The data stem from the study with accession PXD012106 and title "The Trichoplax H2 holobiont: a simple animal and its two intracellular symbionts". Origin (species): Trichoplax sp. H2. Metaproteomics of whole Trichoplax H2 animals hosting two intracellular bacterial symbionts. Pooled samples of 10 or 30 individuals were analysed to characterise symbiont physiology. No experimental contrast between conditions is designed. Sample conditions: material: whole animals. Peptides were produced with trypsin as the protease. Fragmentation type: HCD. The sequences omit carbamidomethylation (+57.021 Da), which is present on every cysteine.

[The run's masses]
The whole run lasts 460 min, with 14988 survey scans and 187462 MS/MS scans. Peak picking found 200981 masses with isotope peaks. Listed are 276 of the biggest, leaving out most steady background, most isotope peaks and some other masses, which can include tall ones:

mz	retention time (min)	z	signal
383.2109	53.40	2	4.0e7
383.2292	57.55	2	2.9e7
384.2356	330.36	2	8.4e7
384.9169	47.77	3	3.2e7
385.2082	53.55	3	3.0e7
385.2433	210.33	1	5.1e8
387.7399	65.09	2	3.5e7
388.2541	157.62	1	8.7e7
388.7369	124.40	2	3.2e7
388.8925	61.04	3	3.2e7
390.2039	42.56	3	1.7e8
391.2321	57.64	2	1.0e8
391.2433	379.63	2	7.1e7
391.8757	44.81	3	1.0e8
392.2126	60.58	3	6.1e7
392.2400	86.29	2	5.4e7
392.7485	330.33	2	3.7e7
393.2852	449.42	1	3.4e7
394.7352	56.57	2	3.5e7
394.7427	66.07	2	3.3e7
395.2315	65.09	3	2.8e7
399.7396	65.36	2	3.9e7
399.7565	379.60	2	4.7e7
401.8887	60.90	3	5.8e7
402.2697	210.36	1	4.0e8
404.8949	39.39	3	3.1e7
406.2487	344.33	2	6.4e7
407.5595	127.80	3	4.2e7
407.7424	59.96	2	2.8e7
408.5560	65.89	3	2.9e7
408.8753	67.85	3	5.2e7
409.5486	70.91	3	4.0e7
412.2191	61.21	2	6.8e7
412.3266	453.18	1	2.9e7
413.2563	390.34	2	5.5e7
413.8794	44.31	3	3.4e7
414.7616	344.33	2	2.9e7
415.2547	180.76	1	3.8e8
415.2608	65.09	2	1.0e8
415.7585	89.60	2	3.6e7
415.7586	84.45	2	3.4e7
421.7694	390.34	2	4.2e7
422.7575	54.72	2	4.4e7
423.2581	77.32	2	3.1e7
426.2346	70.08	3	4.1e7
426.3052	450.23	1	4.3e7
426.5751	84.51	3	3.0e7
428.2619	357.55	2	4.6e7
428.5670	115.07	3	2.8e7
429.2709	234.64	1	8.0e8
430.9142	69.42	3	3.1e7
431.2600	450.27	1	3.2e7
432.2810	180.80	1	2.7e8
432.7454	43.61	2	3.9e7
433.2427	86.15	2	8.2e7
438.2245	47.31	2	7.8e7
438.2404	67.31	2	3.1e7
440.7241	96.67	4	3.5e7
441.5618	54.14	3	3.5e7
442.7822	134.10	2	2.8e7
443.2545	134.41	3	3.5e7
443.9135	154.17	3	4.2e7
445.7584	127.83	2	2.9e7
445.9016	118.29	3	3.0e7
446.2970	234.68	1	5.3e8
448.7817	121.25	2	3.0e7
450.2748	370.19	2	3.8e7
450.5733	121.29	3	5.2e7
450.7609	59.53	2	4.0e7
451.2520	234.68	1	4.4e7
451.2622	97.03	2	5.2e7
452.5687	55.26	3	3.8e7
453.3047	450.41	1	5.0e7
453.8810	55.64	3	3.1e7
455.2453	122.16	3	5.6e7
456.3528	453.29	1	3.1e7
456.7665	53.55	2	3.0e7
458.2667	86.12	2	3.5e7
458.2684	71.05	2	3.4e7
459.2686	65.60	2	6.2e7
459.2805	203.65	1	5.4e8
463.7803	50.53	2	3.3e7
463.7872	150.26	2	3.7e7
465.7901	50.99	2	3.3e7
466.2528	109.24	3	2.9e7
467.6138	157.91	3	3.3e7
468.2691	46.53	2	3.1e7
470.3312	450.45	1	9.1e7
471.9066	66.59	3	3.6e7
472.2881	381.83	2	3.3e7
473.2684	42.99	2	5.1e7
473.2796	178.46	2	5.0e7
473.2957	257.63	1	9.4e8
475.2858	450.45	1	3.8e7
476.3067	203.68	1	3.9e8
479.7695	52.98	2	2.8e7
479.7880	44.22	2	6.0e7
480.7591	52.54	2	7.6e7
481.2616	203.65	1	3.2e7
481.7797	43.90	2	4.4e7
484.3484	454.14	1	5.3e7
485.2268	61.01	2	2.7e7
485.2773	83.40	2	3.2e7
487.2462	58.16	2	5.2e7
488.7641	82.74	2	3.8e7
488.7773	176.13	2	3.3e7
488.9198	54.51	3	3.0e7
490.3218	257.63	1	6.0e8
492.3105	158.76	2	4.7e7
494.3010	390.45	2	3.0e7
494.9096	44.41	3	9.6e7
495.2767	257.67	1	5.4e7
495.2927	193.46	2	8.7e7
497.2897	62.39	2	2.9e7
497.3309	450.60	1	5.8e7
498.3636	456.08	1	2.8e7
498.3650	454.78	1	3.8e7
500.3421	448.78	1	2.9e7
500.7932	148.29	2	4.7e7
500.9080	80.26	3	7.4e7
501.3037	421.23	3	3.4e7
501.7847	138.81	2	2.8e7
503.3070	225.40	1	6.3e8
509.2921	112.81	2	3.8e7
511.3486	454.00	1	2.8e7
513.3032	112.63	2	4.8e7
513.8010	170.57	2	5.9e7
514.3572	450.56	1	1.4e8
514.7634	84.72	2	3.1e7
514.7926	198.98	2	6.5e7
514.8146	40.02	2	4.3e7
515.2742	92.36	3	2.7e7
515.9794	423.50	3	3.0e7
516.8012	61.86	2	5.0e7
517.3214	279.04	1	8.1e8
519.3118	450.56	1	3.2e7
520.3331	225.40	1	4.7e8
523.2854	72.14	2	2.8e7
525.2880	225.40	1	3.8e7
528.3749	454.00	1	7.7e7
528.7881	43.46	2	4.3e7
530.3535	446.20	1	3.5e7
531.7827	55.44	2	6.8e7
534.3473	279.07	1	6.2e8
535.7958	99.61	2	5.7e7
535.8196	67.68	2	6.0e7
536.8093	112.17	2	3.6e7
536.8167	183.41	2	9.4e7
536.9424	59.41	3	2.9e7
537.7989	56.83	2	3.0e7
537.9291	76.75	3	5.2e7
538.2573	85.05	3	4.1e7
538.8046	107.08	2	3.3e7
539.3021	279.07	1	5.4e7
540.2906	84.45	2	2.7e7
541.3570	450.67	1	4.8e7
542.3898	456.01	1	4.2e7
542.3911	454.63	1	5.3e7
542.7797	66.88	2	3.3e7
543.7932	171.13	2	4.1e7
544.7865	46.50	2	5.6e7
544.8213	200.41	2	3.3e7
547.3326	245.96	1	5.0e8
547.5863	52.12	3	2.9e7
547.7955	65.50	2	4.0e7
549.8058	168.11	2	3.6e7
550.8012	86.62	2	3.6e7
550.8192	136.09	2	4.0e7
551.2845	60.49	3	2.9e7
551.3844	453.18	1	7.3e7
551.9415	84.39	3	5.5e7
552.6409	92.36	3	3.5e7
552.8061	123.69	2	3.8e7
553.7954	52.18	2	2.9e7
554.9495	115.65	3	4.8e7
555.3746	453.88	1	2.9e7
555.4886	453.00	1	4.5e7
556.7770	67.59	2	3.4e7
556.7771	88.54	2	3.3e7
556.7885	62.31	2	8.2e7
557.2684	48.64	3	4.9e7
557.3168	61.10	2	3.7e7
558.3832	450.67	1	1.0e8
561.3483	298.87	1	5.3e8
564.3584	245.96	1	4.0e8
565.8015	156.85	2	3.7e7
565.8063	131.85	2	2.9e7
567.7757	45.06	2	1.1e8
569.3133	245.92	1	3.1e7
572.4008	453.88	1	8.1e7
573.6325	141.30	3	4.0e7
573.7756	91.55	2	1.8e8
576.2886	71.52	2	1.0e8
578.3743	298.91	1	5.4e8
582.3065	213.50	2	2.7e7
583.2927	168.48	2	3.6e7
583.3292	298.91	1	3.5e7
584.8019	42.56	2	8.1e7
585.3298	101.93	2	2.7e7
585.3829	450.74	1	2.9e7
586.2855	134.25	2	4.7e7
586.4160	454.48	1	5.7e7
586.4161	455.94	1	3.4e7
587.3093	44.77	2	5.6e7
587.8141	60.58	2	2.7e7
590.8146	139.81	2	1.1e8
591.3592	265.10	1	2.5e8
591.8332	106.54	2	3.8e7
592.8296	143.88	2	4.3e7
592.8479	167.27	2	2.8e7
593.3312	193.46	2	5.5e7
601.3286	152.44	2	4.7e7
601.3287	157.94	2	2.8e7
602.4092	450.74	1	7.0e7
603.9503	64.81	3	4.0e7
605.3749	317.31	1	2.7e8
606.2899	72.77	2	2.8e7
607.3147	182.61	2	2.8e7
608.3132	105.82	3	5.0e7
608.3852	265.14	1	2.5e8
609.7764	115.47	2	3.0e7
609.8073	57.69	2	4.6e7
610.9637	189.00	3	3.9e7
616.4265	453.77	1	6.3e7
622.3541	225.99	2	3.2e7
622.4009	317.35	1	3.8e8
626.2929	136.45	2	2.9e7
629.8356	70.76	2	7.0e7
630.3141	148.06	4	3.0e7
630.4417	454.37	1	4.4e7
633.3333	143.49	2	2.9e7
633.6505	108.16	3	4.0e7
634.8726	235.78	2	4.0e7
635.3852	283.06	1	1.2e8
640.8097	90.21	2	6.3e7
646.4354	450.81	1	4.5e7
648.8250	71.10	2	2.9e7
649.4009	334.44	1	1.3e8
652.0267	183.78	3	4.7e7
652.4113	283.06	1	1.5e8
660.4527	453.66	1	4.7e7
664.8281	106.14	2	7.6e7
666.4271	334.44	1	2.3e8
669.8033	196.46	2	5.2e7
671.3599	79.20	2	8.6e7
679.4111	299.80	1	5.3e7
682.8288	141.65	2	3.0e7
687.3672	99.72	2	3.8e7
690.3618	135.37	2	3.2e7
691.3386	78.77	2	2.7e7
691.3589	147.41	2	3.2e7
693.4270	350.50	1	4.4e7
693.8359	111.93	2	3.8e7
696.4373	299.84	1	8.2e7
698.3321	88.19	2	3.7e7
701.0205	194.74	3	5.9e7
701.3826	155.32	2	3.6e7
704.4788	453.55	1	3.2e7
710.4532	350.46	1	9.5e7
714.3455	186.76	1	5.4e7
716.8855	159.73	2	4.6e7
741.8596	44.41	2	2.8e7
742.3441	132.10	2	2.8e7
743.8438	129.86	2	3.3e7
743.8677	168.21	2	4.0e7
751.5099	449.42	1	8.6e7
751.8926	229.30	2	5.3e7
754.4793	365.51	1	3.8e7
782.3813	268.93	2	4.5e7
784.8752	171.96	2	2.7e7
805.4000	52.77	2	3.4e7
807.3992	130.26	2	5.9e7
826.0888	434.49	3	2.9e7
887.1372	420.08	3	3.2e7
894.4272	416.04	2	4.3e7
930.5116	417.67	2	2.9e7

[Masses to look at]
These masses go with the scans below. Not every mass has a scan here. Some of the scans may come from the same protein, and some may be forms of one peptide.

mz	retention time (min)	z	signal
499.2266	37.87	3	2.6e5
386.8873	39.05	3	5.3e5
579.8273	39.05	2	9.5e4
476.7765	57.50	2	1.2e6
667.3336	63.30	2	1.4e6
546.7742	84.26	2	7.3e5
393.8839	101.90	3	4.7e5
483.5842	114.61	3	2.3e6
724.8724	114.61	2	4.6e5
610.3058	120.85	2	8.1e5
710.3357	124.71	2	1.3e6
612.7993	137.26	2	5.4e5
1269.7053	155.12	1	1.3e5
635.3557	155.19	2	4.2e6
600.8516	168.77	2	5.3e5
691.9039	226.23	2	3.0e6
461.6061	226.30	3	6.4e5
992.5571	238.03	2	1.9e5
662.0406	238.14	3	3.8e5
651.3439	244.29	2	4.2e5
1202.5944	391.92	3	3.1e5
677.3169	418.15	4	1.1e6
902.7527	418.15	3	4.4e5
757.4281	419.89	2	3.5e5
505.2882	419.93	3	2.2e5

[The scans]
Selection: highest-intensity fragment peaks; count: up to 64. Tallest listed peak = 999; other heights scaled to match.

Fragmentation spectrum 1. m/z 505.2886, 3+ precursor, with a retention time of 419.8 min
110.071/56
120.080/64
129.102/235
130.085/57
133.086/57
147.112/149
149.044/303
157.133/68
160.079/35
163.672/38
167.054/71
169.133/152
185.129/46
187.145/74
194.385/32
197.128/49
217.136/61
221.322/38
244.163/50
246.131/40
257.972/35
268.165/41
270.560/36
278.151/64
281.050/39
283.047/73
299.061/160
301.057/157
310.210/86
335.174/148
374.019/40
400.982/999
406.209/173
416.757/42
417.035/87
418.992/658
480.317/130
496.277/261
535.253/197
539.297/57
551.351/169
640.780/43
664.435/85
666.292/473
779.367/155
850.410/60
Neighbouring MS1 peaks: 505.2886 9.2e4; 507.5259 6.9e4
Putative peptide: APVLVALALMEAGMK
Match probability: 99%
Fragment ions: {"129.102": "y1-H2O", "130.085": "y1-NH3", "147.112": "y1", "268.165": "b3", "278.151": "y2", "310.210": "internal PVL", "335.174": "y3", "406.209": "y4", "480.317": "b5", "535.253": "y5", "551.351": "b6", "664.435": "b7", "666.292": "y6", "779.367": "y7", "850.410": "y8"}

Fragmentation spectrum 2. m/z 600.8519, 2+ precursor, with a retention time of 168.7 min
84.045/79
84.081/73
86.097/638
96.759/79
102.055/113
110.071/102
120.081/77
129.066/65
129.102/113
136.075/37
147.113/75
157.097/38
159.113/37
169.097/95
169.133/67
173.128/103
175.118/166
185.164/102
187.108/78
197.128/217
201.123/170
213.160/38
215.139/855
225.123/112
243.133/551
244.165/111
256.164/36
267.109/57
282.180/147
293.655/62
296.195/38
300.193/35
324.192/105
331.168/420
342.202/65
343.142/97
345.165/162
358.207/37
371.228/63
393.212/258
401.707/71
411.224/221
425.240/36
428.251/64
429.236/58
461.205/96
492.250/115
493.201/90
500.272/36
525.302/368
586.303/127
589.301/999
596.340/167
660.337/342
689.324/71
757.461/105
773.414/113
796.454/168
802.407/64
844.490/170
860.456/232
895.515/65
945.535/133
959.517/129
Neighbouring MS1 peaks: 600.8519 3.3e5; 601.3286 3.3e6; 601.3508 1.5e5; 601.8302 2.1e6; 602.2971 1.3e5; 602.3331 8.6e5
Putative peptide: VGVTSGAIIIDR
Match probability: 55%
Fragment ions: {"86.097": "L/I immonium", "129.102": "a2", "157.097": "b2", "175.118": "y1", "256.164": "b3", "757.461": "y7", "844.490": "y8", "945.535": "y9"}
Another precursor seems to contribute: EIVSLAPPTM[Oxidation]K, charge 2, m/z 601.33; its peaks: y1 147.113, b2 243.133, b3 342.202, b4 429.236, y4 492.250, y5 589.301, y6 660.337, y8 860.456, y9 959.517

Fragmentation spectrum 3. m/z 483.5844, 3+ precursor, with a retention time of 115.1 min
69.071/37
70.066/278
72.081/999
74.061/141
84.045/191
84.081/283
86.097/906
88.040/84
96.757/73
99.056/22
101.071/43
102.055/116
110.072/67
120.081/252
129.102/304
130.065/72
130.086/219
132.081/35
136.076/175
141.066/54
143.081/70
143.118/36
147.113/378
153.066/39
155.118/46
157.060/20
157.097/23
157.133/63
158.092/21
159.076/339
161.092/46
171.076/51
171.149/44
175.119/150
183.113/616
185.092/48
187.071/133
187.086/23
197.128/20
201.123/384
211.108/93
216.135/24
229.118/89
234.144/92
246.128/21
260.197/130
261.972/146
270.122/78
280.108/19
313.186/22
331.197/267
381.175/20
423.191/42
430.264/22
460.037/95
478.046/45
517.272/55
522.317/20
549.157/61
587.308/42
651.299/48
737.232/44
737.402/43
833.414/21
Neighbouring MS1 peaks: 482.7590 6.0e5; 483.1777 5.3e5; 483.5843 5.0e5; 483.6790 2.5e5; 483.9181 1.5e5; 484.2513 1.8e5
Putative peptide: DAVDREIGYVPSK
Match probability: 90%
Fragment ions: {"70.066": "P immonium", "72.081": "V immonium", "74.061": "y1^2", "84.045": "E-H2O immonium", "84.081": "K-NH3 immonium", "86.097": "L/I immonium", "88.040": "a1", "102.055": "E immonium", "129.102": "y1-H2O", "130.086": "y1-NH3", "136.076": "Y immonium", "147.113": "y1", "157.097": "y3-H2O^2", "159.076": "a2", "185.092": "internal PS", "187.071": "b2", "197.128": "internal VP", "216.135": "y2-H2O", "234.144": "y2", "313.186": "y3-H2O", "331.197": "y3", "430.264": "y4"}

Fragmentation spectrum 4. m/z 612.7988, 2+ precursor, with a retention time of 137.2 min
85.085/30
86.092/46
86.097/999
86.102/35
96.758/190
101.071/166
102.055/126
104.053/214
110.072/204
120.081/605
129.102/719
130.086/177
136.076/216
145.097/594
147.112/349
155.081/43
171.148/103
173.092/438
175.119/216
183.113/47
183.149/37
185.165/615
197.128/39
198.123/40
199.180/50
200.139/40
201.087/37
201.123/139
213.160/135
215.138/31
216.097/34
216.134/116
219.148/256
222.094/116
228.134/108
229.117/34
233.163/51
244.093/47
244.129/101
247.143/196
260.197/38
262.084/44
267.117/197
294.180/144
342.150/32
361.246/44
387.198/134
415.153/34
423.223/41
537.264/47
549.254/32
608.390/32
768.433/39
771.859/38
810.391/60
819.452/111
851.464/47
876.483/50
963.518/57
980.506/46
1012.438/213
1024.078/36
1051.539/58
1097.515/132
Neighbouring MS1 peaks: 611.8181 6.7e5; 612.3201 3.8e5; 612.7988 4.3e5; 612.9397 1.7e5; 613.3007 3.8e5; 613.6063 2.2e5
Putative peptide: GGM[Oxidation]SGPSIVEFK
Match probability: 99%
Fragment ions: {"86.097": "L/I immonium", "102.055": "E immonium", "104.053": "M immonium", "120.081": "F immonium", "129.102": "y1-H2O", "130.086": "y1-NH3", "147.112": "y1", "262.084": "b3", "294.180": "y2", "423.223": "y3", "819.452": "y7", "876.483": "y8", "963.518": "y9"}

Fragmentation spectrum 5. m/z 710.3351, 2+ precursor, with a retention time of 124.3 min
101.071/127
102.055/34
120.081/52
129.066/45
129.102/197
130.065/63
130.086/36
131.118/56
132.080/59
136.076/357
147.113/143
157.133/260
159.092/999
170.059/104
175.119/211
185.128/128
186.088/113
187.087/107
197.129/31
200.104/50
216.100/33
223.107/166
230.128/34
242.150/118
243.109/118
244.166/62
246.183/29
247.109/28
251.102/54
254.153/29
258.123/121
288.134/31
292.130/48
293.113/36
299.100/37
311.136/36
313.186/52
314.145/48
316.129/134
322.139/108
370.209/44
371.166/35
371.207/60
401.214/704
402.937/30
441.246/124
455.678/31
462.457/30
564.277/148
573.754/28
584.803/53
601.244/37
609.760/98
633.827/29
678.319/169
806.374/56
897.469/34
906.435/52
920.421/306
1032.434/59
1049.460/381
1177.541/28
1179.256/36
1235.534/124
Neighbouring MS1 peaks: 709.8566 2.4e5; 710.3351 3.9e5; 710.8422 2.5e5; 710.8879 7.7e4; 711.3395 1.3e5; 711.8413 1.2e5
Putative peptide: IAWENQNYPER
Match probability: 99%
Fragment ions: {"101.071": "Q immonium", "102.055": "E immonium", "136.076": "Y immonium", "157.133": "a2", "159.092": "W immonium", "175.119": "y1", "185.128": "b2", "230.128": "internal AW-CO", "243.109": "internal NQ", "258.123": "internal AW", "288.134": "internal WE-CO", "316.129": "internal WE", "371.207": "b3", "401.214": "y3", "564.277": "y4", "609.760": "y9-NH3^2", "678.319": "y5", "806.374": "y6", "920.421": "y7", "1032.434": "y8-NH3", "1049.460": "y8", "1235.534": "y9"}

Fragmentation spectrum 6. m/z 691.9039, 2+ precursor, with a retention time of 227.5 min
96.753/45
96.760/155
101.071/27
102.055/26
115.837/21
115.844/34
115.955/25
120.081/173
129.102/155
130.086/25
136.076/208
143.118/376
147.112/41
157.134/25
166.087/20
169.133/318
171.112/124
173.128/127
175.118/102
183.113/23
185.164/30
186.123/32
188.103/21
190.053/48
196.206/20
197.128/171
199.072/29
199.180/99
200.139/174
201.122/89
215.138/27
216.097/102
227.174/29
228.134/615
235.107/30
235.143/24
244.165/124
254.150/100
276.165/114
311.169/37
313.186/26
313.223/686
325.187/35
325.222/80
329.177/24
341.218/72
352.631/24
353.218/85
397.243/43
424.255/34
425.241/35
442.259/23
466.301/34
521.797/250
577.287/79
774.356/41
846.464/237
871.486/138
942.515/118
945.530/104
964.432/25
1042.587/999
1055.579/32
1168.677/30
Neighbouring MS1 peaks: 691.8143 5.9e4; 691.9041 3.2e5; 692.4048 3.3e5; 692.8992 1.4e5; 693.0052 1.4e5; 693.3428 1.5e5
Putative peptide: LGGIPVGVITAETR
Match probability: 99%
Fragment ions: {"102.055": "E immonium", "143.118": "a2", "169.133": "internal PV-CO", "171.112": "b2", "175.118": "y1", "197.128": "internal PV", "200.139": "a3", "215.138": "internal IT", "228.134": "b3", "254.150": "internal PVG", "276.165": "y2", "313.223": "a4", "325.187": "internal GGIP", "341.218": "b4", "353.218": "internal PVGV", "466.301": "internal PVGVI", "521.797": "y10^2", "577.287": "y5", "846.464": "y8", "945.530": "y9", "1042.587": "y10"}

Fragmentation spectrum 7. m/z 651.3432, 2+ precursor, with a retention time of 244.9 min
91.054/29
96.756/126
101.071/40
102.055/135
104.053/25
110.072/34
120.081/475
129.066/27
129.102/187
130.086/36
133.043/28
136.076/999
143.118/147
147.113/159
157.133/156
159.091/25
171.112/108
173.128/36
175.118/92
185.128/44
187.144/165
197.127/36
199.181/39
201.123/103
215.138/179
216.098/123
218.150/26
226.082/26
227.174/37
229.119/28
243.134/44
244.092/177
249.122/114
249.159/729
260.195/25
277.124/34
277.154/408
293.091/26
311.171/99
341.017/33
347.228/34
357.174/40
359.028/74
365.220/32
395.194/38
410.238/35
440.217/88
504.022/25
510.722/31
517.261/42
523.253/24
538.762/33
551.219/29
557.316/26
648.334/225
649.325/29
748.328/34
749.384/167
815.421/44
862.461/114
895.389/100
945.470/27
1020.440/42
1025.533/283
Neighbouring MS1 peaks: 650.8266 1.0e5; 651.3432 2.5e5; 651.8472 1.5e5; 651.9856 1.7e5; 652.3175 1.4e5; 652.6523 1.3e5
Putative peptide: YLYLTPADFAK
Match probability: 99%
Fragment ions: {"120.081": "F immonium", "129.102": "y1-H2O", "130.086": "y1-NH3", "136.076": "Y immonium", "147.113": "y1", "187.144": "internal LT-CO", "197.127": "internal LT-H2O", "201.123": "y2-NH3", "215.138": "internal LT", "218.150": "y2", "249.159": "a2", "277.154": "b2", "365.220": "y3", "440.217": "b3", "648.334": "y6", "749.384": "y7", "862.461": "y8", "1025.533": "y9"}

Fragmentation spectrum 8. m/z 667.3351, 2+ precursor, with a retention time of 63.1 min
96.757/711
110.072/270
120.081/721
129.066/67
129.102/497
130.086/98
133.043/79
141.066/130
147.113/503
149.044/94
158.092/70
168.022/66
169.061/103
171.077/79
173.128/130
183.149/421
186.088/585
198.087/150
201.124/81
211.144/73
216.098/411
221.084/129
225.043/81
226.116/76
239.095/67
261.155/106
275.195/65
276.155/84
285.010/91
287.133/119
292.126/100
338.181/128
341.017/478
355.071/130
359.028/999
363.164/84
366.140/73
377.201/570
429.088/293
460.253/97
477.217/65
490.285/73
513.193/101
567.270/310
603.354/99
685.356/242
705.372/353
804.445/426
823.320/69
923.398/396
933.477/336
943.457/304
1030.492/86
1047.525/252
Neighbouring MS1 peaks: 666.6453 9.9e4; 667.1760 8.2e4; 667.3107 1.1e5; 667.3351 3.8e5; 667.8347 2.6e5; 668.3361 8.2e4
Putative peptide: ANTNEVNTITEK
Match probability: 99%
Fragment ions: {"129.102": "y1-H2O", "130.086": "y1-NH3", "147.113": "y1", "158.092": "a2", "169.061": "b2-NH3", "186.088": "b2", "276.155": "y2", "287.133": "b3", "377.201": "y3", "490.285": "y4", "513.193": "b5-NH3", "705.372": "y6", "804.445": "y7", "933.477": "y8", "1030.492": "y9-NH3", "1047.525": "y9"}

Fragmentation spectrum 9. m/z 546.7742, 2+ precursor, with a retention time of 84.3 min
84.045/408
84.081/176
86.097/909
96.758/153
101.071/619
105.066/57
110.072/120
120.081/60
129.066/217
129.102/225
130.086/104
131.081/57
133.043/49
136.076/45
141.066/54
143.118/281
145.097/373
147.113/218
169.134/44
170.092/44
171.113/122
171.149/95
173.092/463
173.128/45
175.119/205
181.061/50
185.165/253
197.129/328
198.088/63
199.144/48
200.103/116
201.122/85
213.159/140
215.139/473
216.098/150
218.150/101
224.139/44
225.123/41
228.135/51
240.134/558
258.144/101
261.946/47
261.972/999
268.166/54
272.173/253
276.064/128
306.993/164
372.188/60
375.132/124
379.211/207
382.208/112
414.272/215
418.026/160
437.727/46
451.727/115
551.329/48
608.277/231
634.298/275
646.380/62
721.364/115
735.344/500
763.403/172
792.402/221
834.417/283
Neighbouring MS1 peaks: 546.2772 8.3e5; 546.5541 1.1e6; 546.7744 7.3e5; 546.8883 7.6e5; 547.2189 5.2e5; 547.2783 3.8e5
Putative peptide: TAQAINDFGR
Match probability: 99%
Fragment ions: {"84.045": "Q-NH3 immonium", "86.097": "L/I immonium", "101.071": "Q immonium", "120.081": "F immonium", "145.097": "a2", "173.092": "b2", "175.119": "y1", "372.188": "b4", "379.211": "y3", "451.727": "y8-H2O^2", "608.277": "y5", "721.364": "y6", "792.402": "y7"}

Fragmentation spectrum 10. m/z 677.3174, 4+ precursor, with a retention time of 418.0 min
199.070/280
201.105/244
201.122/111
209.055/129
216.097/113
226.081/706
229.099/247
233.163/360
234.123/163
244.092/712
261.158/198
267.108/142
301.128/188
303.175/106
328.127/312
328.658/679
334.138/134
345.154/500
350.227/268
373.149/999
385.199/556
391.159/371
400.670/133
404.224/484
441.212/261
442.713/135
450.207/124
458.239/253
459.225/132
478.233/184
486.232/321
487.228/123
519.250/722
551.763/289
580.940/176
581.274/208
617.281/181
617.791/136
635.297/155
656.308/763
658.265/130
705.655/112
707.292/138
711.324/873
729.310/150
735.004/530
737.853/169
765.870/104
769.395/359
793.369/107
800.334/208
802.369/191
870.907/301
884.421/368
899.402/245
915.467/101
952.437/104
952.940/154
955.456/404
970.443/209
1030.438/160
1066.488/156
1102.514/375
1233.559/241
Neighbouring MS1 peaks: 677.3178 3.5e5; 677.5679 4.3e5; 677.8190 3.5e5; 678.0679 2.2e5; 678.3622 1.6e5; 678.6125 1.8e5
Putative peptide: ENFLAPMYHEAAVMFADLHDTAGR
Match probability: 99%
Fragment ions: {"201.105": "internal PM-CO", "216.097": "a2", "226.081": "b2-H2O", "229.099": "internal PM", "233.163": "internal FL-CO", "244.092": "b2", "261.158": "internal FL", "267.108": "internal HE", "301.128": "internal YH", "303.175": "y3", "328.658": "y6^2", "334.138": "internal FAD", "373.149": "b3-H2O", "385.199": "y7^2", "391.159": "b3", "404.224": "y4", "442.713": "y8^2", "478.233": "y9^2", "486.232": "b4-H2O", "519.250": "y5", "551.763": "y10^2", "580.940": "y16^3", "581.274": "y16^3 isotope", "617.281": "y11^2", "635.297": "y17^3", "656.308": "y6", "658.265": "internal PMYHE", "711.324": "y19^3", "735.004": "y20^3", "737.853": "y14^2", "769.395": "y7", "793.369": "y15-H2O^2", "802.369": "y15^2", "870.907": "y16^2", "884.421": "y8", "952.437": "y17^2", "952.940": "y17^2 isotope", "955.456": "y9", "1066.488": "y19^2", "1102.514": "y10", "1233.559": "y11"}

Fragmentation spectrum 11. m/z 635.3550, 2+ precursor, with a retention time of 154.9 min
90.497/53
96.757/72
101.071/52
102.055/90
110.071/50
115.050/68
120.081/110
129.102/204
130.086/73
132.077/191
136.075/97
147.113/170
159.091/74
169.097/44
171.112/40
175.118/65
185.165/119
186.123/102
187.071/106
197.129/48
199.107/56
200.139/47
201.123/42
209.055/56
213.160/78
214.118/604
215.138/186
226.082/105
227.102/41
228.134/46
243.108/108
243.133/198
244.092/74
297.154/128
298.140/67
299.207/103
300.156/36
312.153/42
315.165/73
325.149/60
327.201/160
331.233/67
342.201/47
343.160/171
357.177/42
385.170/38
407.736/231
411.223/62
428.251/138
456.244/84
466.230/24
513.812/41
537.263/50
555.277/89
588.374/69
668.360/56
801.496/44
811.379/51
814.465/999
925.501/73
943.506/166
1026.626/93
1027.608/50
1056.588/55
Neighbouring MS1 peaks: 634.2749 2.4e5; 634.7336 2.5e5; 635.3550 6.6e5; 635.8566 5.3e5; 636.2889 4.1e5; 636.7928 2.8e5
Putative peptide: GGVLEPEGTVAIK
Match probability: 99%
Fragment ions: {"102.055": "E immonium", "115.050": "b2", "129.102": "y1-H2O", "130.086": "y1-NH3", "147.113": "y1", "171.112": "internal VA", "185.165": "internal VL-CO", "186.123": "a3", "187.071": "internal EG", "199.107": "internal EP-CO", "201.123": "internal TV", "213.160": "internal VL", "214.118": "b3", "215.138": "internal LE-CO", "227.102": "internal EP", "243.133": "internal LE", "299.207": "a4", "327.201": "b4", "331.233": "y3", "342.201": "internal VLE", "385.170": "internal PEGT", "407.736": "y8^2", "428.251": "a5", "456.244": "b5", "555.277": "internal PEGTVA", "588.374": "y6", "814.465": "y8", "925.501": "y9-H2O", "943.506": "y9", "1056.588": "y10"}

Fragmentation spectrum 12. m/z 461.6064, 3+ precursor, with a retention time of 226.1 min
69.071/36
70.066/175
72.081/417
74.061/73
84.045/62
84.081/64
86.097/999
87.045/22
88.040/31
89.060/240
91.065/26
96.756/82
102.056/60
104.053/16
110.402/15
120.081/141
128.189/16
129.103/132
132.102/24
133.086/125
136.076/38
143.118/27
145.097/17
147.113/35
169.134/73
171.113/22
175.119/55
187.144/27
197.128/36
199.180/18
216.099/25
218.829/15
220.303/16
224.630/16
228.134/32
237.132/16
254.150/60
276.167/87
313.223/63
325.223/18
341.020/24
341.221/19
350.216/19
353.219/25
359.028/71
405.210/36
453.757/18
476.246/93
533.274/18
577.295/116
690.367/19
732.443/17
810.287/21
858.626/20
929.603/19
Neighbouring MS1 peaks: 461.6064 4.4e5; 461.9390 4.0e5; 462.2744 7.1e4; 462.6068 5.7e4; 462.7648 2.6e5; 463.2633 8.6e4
The same neutral mass as scan 6, at another charge. The peaks in common include scan 6's b2, b3, b4, y1, y2 and y5.
Putative peptide: LGGIPVGVITAETR
Match probability: 99%
Fragment ions: {"70.066": "P immonium", "72.081": "V immonium", "74.061": "T immonium", "84.045": "E-H2O immonium", "86.097": "L/I immonium", "102.056": "E immonium", "143.118": "a2", "169.134": "internal PV-CO", "171.113": "b2", "175.119": "y1", "197.128": "internal PV", "228.134": "b3", "254.150": "internal PVG", "276.167": "y2", "313.223": "a4", "341.221": "b4", "353.219": "internal PVGV", "405.210": "y3", "476.246": "y4", "577.295": "y5", "690.367": "y6"}

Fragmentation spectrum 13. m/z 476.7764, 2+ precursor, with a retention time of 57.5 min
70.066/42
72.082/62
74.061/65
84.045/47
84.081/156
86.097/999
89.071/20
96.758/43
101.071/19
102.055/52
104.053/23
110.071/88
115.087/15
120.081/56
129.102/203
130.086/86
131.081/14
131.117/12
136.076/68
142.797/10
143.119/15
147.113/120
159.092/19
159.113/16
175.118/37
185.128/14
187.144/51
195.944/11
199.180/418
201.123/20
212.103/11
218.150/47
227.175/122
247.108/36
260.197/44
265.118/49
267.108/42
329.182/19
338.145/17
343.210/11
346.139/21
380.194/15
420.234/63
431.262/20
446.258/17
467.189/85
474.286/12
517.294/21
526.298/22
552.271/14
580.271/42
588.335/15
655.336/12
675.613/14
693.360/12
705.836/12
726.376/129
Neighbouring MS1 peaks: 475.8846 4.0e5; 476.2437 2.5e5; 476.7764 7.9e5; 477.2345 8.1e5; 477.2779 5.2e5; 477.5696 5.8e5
Putative peptide: LLAEHEIK
Match probability: 99%
Fragment ions: {"84.045": "E-H2O immonium", "84.081": "K-NH3 immonium", "86.097": "L/I immonium", "102.055": "E immonium", "110.071": "H immonium", "129.102": "y1-H2O", "130.086": "y1-NH3", "147.113": "y1", "185.128": "internal LA", "199.180": "a2", "227.175": "b2", "260.197": "y2", "267.108": "internal EH", "338.145": "internal AEH", "380.194": "internal HEI", "420.234": "y7^2", "467.189": "internal AEHE", "526.298": "y4", "655.336": "y5", "693.360": "b6", "726.376": "y6"}

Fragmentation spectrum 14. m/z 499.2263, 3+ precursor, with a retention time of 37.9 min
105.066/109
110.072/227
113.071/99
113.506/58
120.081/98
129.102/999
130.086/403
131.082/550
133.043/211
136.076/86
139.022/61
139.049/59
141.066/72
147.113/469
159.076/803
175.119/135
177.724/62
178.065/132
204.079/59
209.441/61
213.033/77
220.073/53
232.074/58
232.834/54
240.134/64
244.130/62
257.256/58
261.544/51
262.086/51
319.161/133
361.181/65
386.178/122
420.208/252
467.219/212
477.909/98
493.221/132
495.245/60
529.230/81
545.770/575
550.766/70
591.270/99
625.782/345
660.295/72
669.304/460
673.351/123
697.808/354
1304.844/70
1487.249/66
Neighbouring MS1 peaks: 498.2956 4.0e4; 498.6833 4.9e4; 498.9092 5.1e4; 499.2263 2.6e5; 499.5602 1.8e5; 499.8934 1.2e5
Putative peptide: TGSCTCRPGVTGDK
Match probability: 99%
Fragment ions: {"129.102": "y1-H2O", "130.086": "y1-NH3", "131.082": "a2", "133.043": "C(cam) immonium", "141.066": "b2-H2O", "147.113": "y1", "159.076": "b2", "244.130": "y2-H2O", "262.086": "internal CT", "319.161": "y3", "420.208": "y4", "493.221": "p-H2O^3", "495.245": "y9^2", "545.770": "y10^2", "625.782": "y11^2", "660.295": "y12-H2O^2", "669.304": "y12^2", "673.351": "y7", "697.808": "y13^2"}

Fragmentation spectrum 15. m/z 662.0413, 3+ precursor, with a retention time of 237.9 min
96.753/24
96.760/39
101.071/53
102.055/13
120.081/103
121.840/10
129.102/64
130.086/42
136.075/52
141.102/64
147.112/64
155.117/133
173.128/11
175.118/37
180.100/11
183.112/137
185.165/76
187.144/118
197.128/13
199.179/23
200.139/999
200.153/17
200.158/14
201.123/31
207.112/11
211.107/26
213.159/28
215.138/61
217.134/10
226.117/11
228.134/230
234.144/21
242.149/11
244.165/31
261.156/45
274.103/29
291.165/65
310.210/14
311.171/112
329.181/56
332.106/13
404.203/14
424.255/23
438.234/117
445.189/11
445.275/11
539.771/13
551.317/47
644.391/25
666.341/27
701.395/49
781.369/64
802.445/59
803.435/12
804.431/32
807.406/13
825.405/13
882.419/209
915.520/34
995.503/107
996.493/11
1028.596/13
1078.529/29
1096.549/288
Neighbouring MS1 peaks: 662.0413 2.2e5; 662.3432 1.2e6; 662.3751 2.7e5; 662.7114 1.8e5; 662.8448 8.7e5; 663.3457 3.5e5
Putative peptide: VIQAENTSIILTGAQALNK
Match probability: 90%
Fragment ions: {"101.071": "Q immonium", "102.055": "E immonium", "129.102": "y1-H2O", "130.086": "y1-NH3", "147.112": "y1", "185.165": "a2", "213.159": "b2", "261.156": "y2", "445.275": "y4", "701.395": "y7", "802.445": "y8", "825.405": "b8-H2O", "915.520": "y9", "1028.596": "y10"}

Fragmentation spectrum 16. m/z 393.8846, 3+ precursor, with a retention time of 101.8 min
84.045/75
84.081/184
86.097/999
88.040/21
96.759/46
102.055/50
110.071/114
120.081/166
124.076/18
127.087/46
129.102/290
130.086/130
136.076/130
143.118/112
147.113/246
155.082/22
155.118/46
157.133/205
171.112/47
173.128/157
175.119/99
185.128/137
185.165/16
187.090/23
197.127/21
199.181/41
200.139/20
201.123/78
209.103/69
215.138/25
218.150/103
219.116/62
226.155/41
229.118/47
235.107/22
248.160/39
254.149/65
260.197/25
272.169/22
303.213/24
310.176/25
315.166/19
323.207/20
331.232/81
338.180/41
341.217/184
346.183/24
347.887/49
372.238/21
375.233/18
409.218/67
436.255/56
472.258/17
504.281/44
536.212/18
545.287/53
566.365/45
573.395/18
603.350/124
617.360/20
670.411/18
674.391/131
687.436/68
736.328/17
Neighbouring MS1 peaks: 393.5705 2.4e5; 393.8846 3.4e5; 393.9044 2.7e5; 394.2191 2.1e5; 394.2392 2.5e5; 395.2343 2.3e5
Putative peptide: TVHAPDDLLAK
Match probability: 99%
Fragment ions: {"84.081": "K-NH3 immonium", "86.097": "L/I immonium", "88.040": "D immonium", "110.071": "H immonium", "129.102": "y1-H2O", "130.086": "y1-NH3", "147.113": "y1", "173.128": "a2", "200.139": "y2-H2O", "201.123": "b2", "218.150": "y2", "331.232": "y3", "338.180": "b3", "409.218": "b4", "736.328": "b7"}

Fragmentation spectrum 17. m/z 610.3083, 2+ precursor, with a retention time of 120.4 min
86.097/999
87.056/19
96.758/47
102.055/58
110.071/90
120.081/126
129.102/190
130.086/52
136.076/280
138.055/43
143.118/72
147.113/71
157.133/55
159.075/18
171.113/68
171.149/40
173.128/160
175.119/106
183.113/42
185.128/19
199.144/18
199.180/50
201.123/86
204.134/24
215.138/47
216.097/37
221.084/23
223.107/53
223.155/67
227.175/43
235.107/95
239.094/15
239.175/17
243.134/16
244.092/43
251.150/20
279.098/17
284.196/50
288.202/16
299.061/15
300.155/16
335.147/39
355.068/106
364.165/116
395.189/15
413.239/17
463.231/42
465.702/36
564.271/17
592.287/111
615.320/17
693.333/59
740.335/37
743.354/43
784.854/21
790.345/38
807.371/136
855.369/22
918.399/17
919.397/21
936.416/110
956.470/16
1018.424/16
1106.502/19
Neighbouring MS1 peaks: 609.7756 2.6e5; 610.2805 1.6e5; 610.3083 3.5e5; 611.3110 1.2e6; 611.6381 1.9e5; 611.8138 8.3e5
Putative peptide: LGIENTGSLCR
Match probability: 99%
Fragment ions: {"86.097": "L/I immonium", "87.056": "N immonium", "102.055": "E immonium", "143.118": "a2", "159.075": "internal TG", "171.113": "b2", "173.128": "internal SL-CO", "175.119": "y1", "183.113": "internal SL-H2O", "201.123": "internal SL", "215.138": "internal IE-CO", "216.097": "internal NT", "243.134": "internal IE", "244.092": "internal EN", "284.196": "b3", "300.155": "internal GIE", "335.147": "y2", "395.189": "y7-H2O^2", "413.239": "b4", "592.287": "y5", "693.333": "y6", "790.345": "y7-NH3", "807.371": "y7", "918.399": "y8-H2O", "919.397": "y8-NH3", "936.416": "y8"}

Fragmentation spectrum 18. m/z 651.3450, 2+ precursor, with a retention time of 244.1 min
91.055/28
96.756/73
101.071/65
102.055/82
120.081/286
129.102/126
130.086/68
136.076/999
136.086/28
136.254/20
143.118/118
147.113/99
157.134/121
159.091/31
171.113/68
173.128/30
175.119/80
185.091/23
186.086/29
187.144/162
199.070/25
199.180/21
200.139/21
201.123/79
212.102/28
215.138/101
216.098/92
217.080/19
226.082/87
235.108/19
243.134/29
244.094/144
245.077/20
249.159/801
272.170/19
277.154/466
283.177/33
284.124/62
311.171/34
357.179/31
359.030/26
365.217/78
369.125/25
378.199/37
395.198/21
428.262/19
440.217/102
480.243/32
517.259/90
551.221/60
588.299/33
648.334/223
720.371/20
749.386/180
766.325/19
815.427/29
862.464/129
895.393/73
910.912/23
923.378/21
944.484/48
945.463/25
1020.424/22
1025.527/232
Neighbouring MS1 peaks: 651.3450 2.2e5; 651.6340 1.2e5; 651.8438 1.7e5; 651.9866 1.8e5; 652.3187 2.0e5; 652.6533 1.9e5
The same precursor as scan 7. Recurring here: scan 7's b2, b3, y1, y3, y6, y7, y8 and y9.
Putative peptide: YLYLTPADFAK
Match probability: 99%
Fragment ions: {"120.081": "F immonium", "129.102": "y1-H2O", "130.086": "y1-NH3", "136.076": "Y immonium", "147.113": "y1", "187.144": "internal LT-CO", "200.139": "y2-H2O", "201.123": "y2-NH3", "215.138": "internal LT", "249.159": "a2", "277.154": "b2", "284.124": "internal PAD", "365.217": "y3", "378.199": "internal YLT", "440.217": "b3", "480.243": "y4", "648.334": "y6", "749.386": "y7", "862.464": "y8", "1025.527": "y9"}

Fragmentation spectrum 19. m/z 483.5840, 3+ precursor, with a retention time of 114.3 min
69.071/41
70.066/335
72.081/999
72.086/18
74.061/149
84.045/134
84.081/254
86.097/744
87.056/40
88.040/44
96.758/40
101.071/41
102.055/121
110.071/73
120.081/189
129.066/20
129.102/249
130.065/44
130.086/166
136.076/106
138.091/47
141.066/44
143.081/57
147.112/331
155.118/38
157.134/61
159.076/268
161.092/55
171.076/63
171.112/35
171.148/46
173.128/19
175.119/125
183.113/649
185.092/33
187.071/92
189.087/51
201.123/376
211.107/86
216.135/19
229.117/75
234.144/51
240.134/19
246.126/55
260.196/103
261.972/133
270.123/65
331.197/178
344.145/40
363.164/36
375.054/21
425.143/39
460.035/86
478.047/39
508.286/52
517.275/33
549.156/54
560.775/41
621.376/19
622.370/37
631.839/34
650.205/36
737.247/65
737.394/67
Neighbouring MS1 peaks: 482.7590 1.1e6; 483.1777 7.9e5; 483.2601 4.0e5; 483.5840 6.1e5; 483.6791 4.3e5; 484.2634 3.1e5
Same precursor as scan 3. The peaks in common include that scan's b2, y1, y1^2, y2 and y3.
Putative peptide: DAVDREIGYVPSK
Match probability: 90%
Fragment ions: {"70.066": "P immonium", "72.081": "V immonium", "74.061": "y1^2", "84.045": "E-H2O immonium", "84.081": "K-NH3 immonium", "86.097": "L/I immonium", "88.040": "a1", "102.055": "E immonium", "129.102": "y1-H2O", "130.086": "y1-NH3", "136.076": "Y immonium", "147.112": "y1", "159.076": "a2", "171.112": "internal AV", "185.092": "internal PS", "187.071": "b2", "216.135": "y2-H2O", "234.144": "y2", "331.197": "y3", "631.839": "y11^2"}

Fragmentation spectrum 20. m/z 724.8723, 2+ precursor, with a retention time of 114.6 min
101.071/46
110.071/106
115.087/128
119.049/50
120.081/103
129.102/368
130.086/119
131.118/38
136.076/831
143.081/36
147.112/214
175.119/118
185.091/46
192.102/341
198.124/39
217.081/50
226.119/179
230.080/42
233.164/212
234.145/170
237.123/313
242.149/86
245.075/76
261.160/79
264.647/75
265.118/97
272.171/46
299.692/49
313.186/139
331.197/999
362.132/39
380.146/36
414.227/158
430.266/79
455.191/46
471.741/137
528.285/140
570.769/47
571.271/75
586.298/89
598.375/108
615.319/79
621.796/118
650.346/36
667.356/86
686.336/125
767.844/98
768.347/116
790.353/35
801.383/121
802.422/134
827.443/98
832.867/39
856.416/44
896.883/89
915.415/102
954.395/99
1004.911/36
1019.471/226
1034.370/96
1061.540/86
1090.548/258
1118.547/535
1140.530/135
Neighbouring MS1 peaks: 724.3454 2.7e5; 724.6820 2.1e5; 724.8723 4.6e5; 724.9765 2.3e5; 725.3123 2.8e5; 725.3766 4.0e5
The same neutral mass as scan 19, in a different charge state and at about the same time. Recurring here: scan 19's y1, y2 and y3.
Putative peptide: DAVDREIGYVPSK
Match probability: 99%
Fragment ions: {"129.102": "y1-H2O", "130.086": "y1-NH3", "136.076": "Y immonium", "147.112": "y1", "234.145": "y2", "313.186": "y3-H2O", "331.197": "y3", "430.266": "y4", "650.346": "y6", "667.356": "y12^2", "856.416": "b8", "1019.471": "b9", "1090.548": "a10", "1118.547": "b10"}
Another precursor seems to contribute: IQKWDCSLPQNDASPQQR, charge 3, m/z 724.35; its peaks: y1 175.119, b2 242.149, y4 528.285, y5 615.319, y7 801.383, y10 1140.530

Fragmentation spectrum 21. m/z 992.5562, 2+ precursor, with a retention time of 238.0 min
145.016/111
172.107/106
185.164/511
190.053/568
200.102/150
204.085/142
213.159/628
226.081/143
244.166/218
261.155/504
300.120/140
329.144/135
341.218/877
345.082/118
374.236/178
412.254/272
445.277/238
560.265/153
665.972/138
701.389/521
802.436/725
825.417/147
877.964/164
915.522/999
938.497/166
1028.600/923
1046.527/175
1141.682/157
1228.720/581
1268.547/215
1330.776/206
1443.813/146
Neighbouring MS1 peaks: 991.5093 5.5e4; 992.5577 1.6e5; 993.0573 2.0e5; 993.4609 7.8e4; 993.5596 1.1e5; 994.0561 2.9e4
The same neutral mass as scan 15, at another charge and at about the same time. The peaks in common include scan 15's b2, y2, y4, y7, y8, y9 and y10.
Putative peptide: VIQAENTSIILTGAQALNK
Match probability: 99%
Fragment ions: {"172.107": "internal QA-CO", "185.164": "a2", "200.102": "internal QA", "213.159": "b2", "261.155": "y2", "329.144": "internal QAE", "341.218": "b3", "374.236": "y3", "412.254": "b4", "445.277": "y4", "701.389": "y7", "802.436": "y8", "825.417": "b8-H2O", "877.964": "y17-NH3^2", "915.522": "y9", "938.497": "b9-H2O", "1028.600": "y10", "1141.682": "y11", "1228.720": "y12", "1443.813": "y14"}

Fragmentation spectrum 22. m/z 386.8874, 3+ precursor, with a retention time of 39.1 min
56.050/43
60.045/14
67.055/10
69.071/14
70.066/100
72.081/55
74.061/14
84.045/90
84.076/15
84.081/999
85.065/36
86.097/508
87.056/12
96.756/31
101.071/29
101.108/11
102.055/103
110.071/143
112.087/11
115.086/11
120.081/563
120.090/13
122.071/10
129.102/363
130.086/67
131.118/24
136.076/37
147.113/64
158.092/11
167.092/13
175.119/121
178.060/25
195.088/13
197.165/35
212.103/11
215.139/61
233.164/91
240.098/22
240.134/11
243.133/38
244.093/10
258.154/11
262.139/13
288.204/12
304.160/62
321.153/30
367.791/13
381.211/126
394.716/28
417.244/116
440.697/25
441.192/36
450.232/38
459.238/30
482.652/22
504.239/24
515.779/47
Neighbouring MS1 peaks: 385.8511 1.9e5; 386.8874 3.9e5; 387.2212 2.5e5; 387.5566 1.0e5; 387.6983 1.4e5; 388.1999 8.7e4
Putative peptide: KLENEKLER
Match probability: 99%
Fragment ions: {"84.045": "E-H2O immonium", "84.081": "K-NH3 immonium", "86.097": "L/I immonium", "87.056": "N immonium", "101.108": "a1", "102.055": "E immonium", "112.087": "R-NH3 immonium", "158.092": "y1-NH3", "175.119": "y1", "304.160": "y2", "381.211": "p-NH3^3", "394.716": "y6^2", "417.244": "y3", "450.232": "y7-H2O^2", "459.238": "y7^2", "515.779": "y8^2"}

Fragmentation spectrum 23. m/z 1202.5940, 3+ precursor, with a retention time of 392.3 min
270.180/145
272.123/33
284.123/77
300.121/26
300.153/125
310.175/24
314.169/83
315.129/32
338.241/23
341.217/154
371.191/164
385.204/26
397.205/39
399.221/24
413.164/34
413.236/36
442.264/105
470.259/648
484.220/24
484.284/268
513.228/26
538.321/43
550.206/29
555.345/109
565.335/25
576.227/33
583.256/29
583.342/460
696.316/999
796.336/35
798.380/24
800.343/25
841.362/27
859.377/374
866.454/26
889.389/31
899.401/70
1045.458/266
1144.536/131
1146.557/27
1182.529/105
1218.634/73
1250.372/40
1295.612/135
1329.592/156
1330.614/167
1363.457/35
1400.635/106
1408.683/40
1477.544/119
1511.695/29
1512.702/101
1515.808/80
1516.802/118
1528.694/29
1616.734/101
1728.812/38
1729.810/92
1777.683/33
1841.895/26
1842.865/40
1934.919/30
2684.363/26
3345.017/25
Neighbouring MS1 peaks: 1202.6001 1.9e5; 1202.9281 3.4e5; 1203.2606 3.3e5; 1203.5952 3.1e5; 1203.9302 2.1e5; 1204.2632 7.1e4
Putative peptide: AVVAEIPADPANTESEAVILSQAGQVWYPDSSYK
Match probability: 90%
Fragment ions: {"270.180": "b3", "284.123": "internal PAD", "300.153": "internal VAE", "310.175": "y2", "314.169": "internal AEI", "341.217": "b4", "397.205": "y3", "399.221": "internal VVAE", "413.236": "internal VAEI", "442.264": "a5", "470.259": "b5", "513.228": "internal PANTE", "555.345": "a6", "565.335": "b6-H2O", "583.342": "b6", "696.316": "y6", "841.362": "y7-H2O", "859.377": "y7", "866.454": "b9", "1045.458": "y8", "1144.536": "y9", "1329.592": "y11", "1400.635": "y12", "1528.694": "y13", "1728.812": "y15", "1841.895": "y16"}

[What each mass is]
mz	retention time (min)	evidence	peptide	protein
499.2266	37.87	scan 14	TGSCTCRPGVTGDK	Protocadherin-like wing polarity protein stan (B3SDA8)
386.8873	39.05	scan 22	KLENEKLER	Acetyl-CoA carboxylase (B3RSH2)
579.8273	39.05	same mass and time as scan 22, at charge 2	KLENEKLER	Acetyl-CoA carboxylase (B3RSH2)
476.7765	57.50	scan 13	LLAEHEIK	Acetyl-CoA carboxylase (B3RSH2)
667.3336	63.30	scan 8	ANTNEVNTITEK	Protocadherin-like wing polarity protein stan (B3SDA8)
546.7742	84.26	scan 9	TAQAINDFGR	Acetyl-CoA carboxylase (B3RSH2)
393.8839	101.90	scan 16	TVHAPDDLLAK	IkappaB kinase (B3SDA2)
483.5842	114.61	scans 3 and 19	DAVDREIGYVPSK	Acetyl-CoA carboxylase (B3RSH2)
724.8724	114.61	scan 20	DAVDREIGYVPSK	Acetyl-CoA carboxylase (B3RSH2)
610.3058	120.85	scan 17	LGIENTGSLCR	IkappaB kinase (B3SDA2)
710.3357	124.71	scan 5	IAWENQNYPER	Acetyl-CoA carboxylase (B3RSH2)
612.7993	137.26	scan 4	GGM[Oxidation]SGPSIVEFK	Protein tyrosine phosphatase type IVA 3 (B3S204)
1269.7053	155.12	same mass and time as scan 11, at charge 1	GGVLEPEGTVAIK	Acetyl-CoA carboxylase (B3RSH2)
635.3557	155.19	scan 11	GGVLEPEGTVAIK	Acetyl-CoA carboxylase (B3RSH2)
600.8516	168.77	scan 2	VGVTSGAIIIDR (uncertain)	Protocadherin-like wing polarity protein stan (B3SDA8), if the peptide is right
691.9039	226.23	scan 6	LGGIPVGVITAETR	Acetyl-CoA carboxylase (B3RSH2)
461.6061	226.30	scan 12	LGGIPVGVITAETR	Acetyl-CoA carboxylase (B3RSH2)
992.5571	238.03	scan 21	VIQAENTSIILTGAQALNK	Acetyl-CoA carboxylase (B3RSH2)
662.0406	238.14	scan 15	VIQAENTSIILTGAQALNK	Acetyl-CoA carboxylase (B3RSH2)
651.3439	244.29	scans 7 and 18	YLYLTPADFAK	Acetyl-CoA carboxylase (B3RSH2)
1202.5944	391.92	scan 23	AVVAEIPADPANTESEAVILSQAGQVWYPDSSYK	Acetyl-CoA carboxylase (B3RSH2)
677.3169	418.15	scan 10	ENFLAPMYHEAAVMFADLHDTAGR	Acetyl-CoA carboxylase (B3RSH2)
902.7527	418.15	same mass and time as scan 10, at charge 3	ENFLAPMYHEAAVMFADLHDTAGR	Acetyl-CoA carboxylase (B3RSH2)
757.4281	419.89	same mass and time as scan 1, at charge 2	APVLVALALMEAGMK	Protein tyrosine phosphatase type IVA 3 (B3S204)
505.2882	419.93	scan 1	APVLVALALMEAGMK	Protein tyrosine phosphatase type IVA 3 (B3S204)

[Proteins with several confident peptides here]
- Scans 1 and 4: 2 peptides of Protein tyrosine phosphatase type IVA 3 (TRIADDRAFT_27879, B3S204, Trichoplax adhaerens). These scans cover residues 4-15 and 111-125 of its 174 residues.
- Scans 3, 5, 6, 7, 9, 10, 11, 12, 13, 15, 18, 19, 20, 21, 22 and 23: 11 peptides of Acetyl-CoA carboxylase (TRIADDRAFT_22916, B3RSH2, Trichoplax adhaerens). These scans cover residues 1623-1633, 1637-1647, 1725-1743, 1801-1813, 1860-1917, 1997-2009, 2045-2077 and 2104-2111 of its 2119 residues.
- Scans 8 and 14: 2 peptides of Protocadherin-like wing polarity protein stan (TRIADDRAFT_62266, B3SDA8, Trichoplax adhaerens). These scans cover residues 2008-2021 and 2167-2178 of its 3089 residues. Scan 2 may belong here too.
- Scans 16 and 17: 2 peptides of IkappaB kinase (TRIADDRAFT_62259, B3SDA2, Trichoplax adhaerens). These scans cover residues 12-22 and 388-398 of its 616 residues.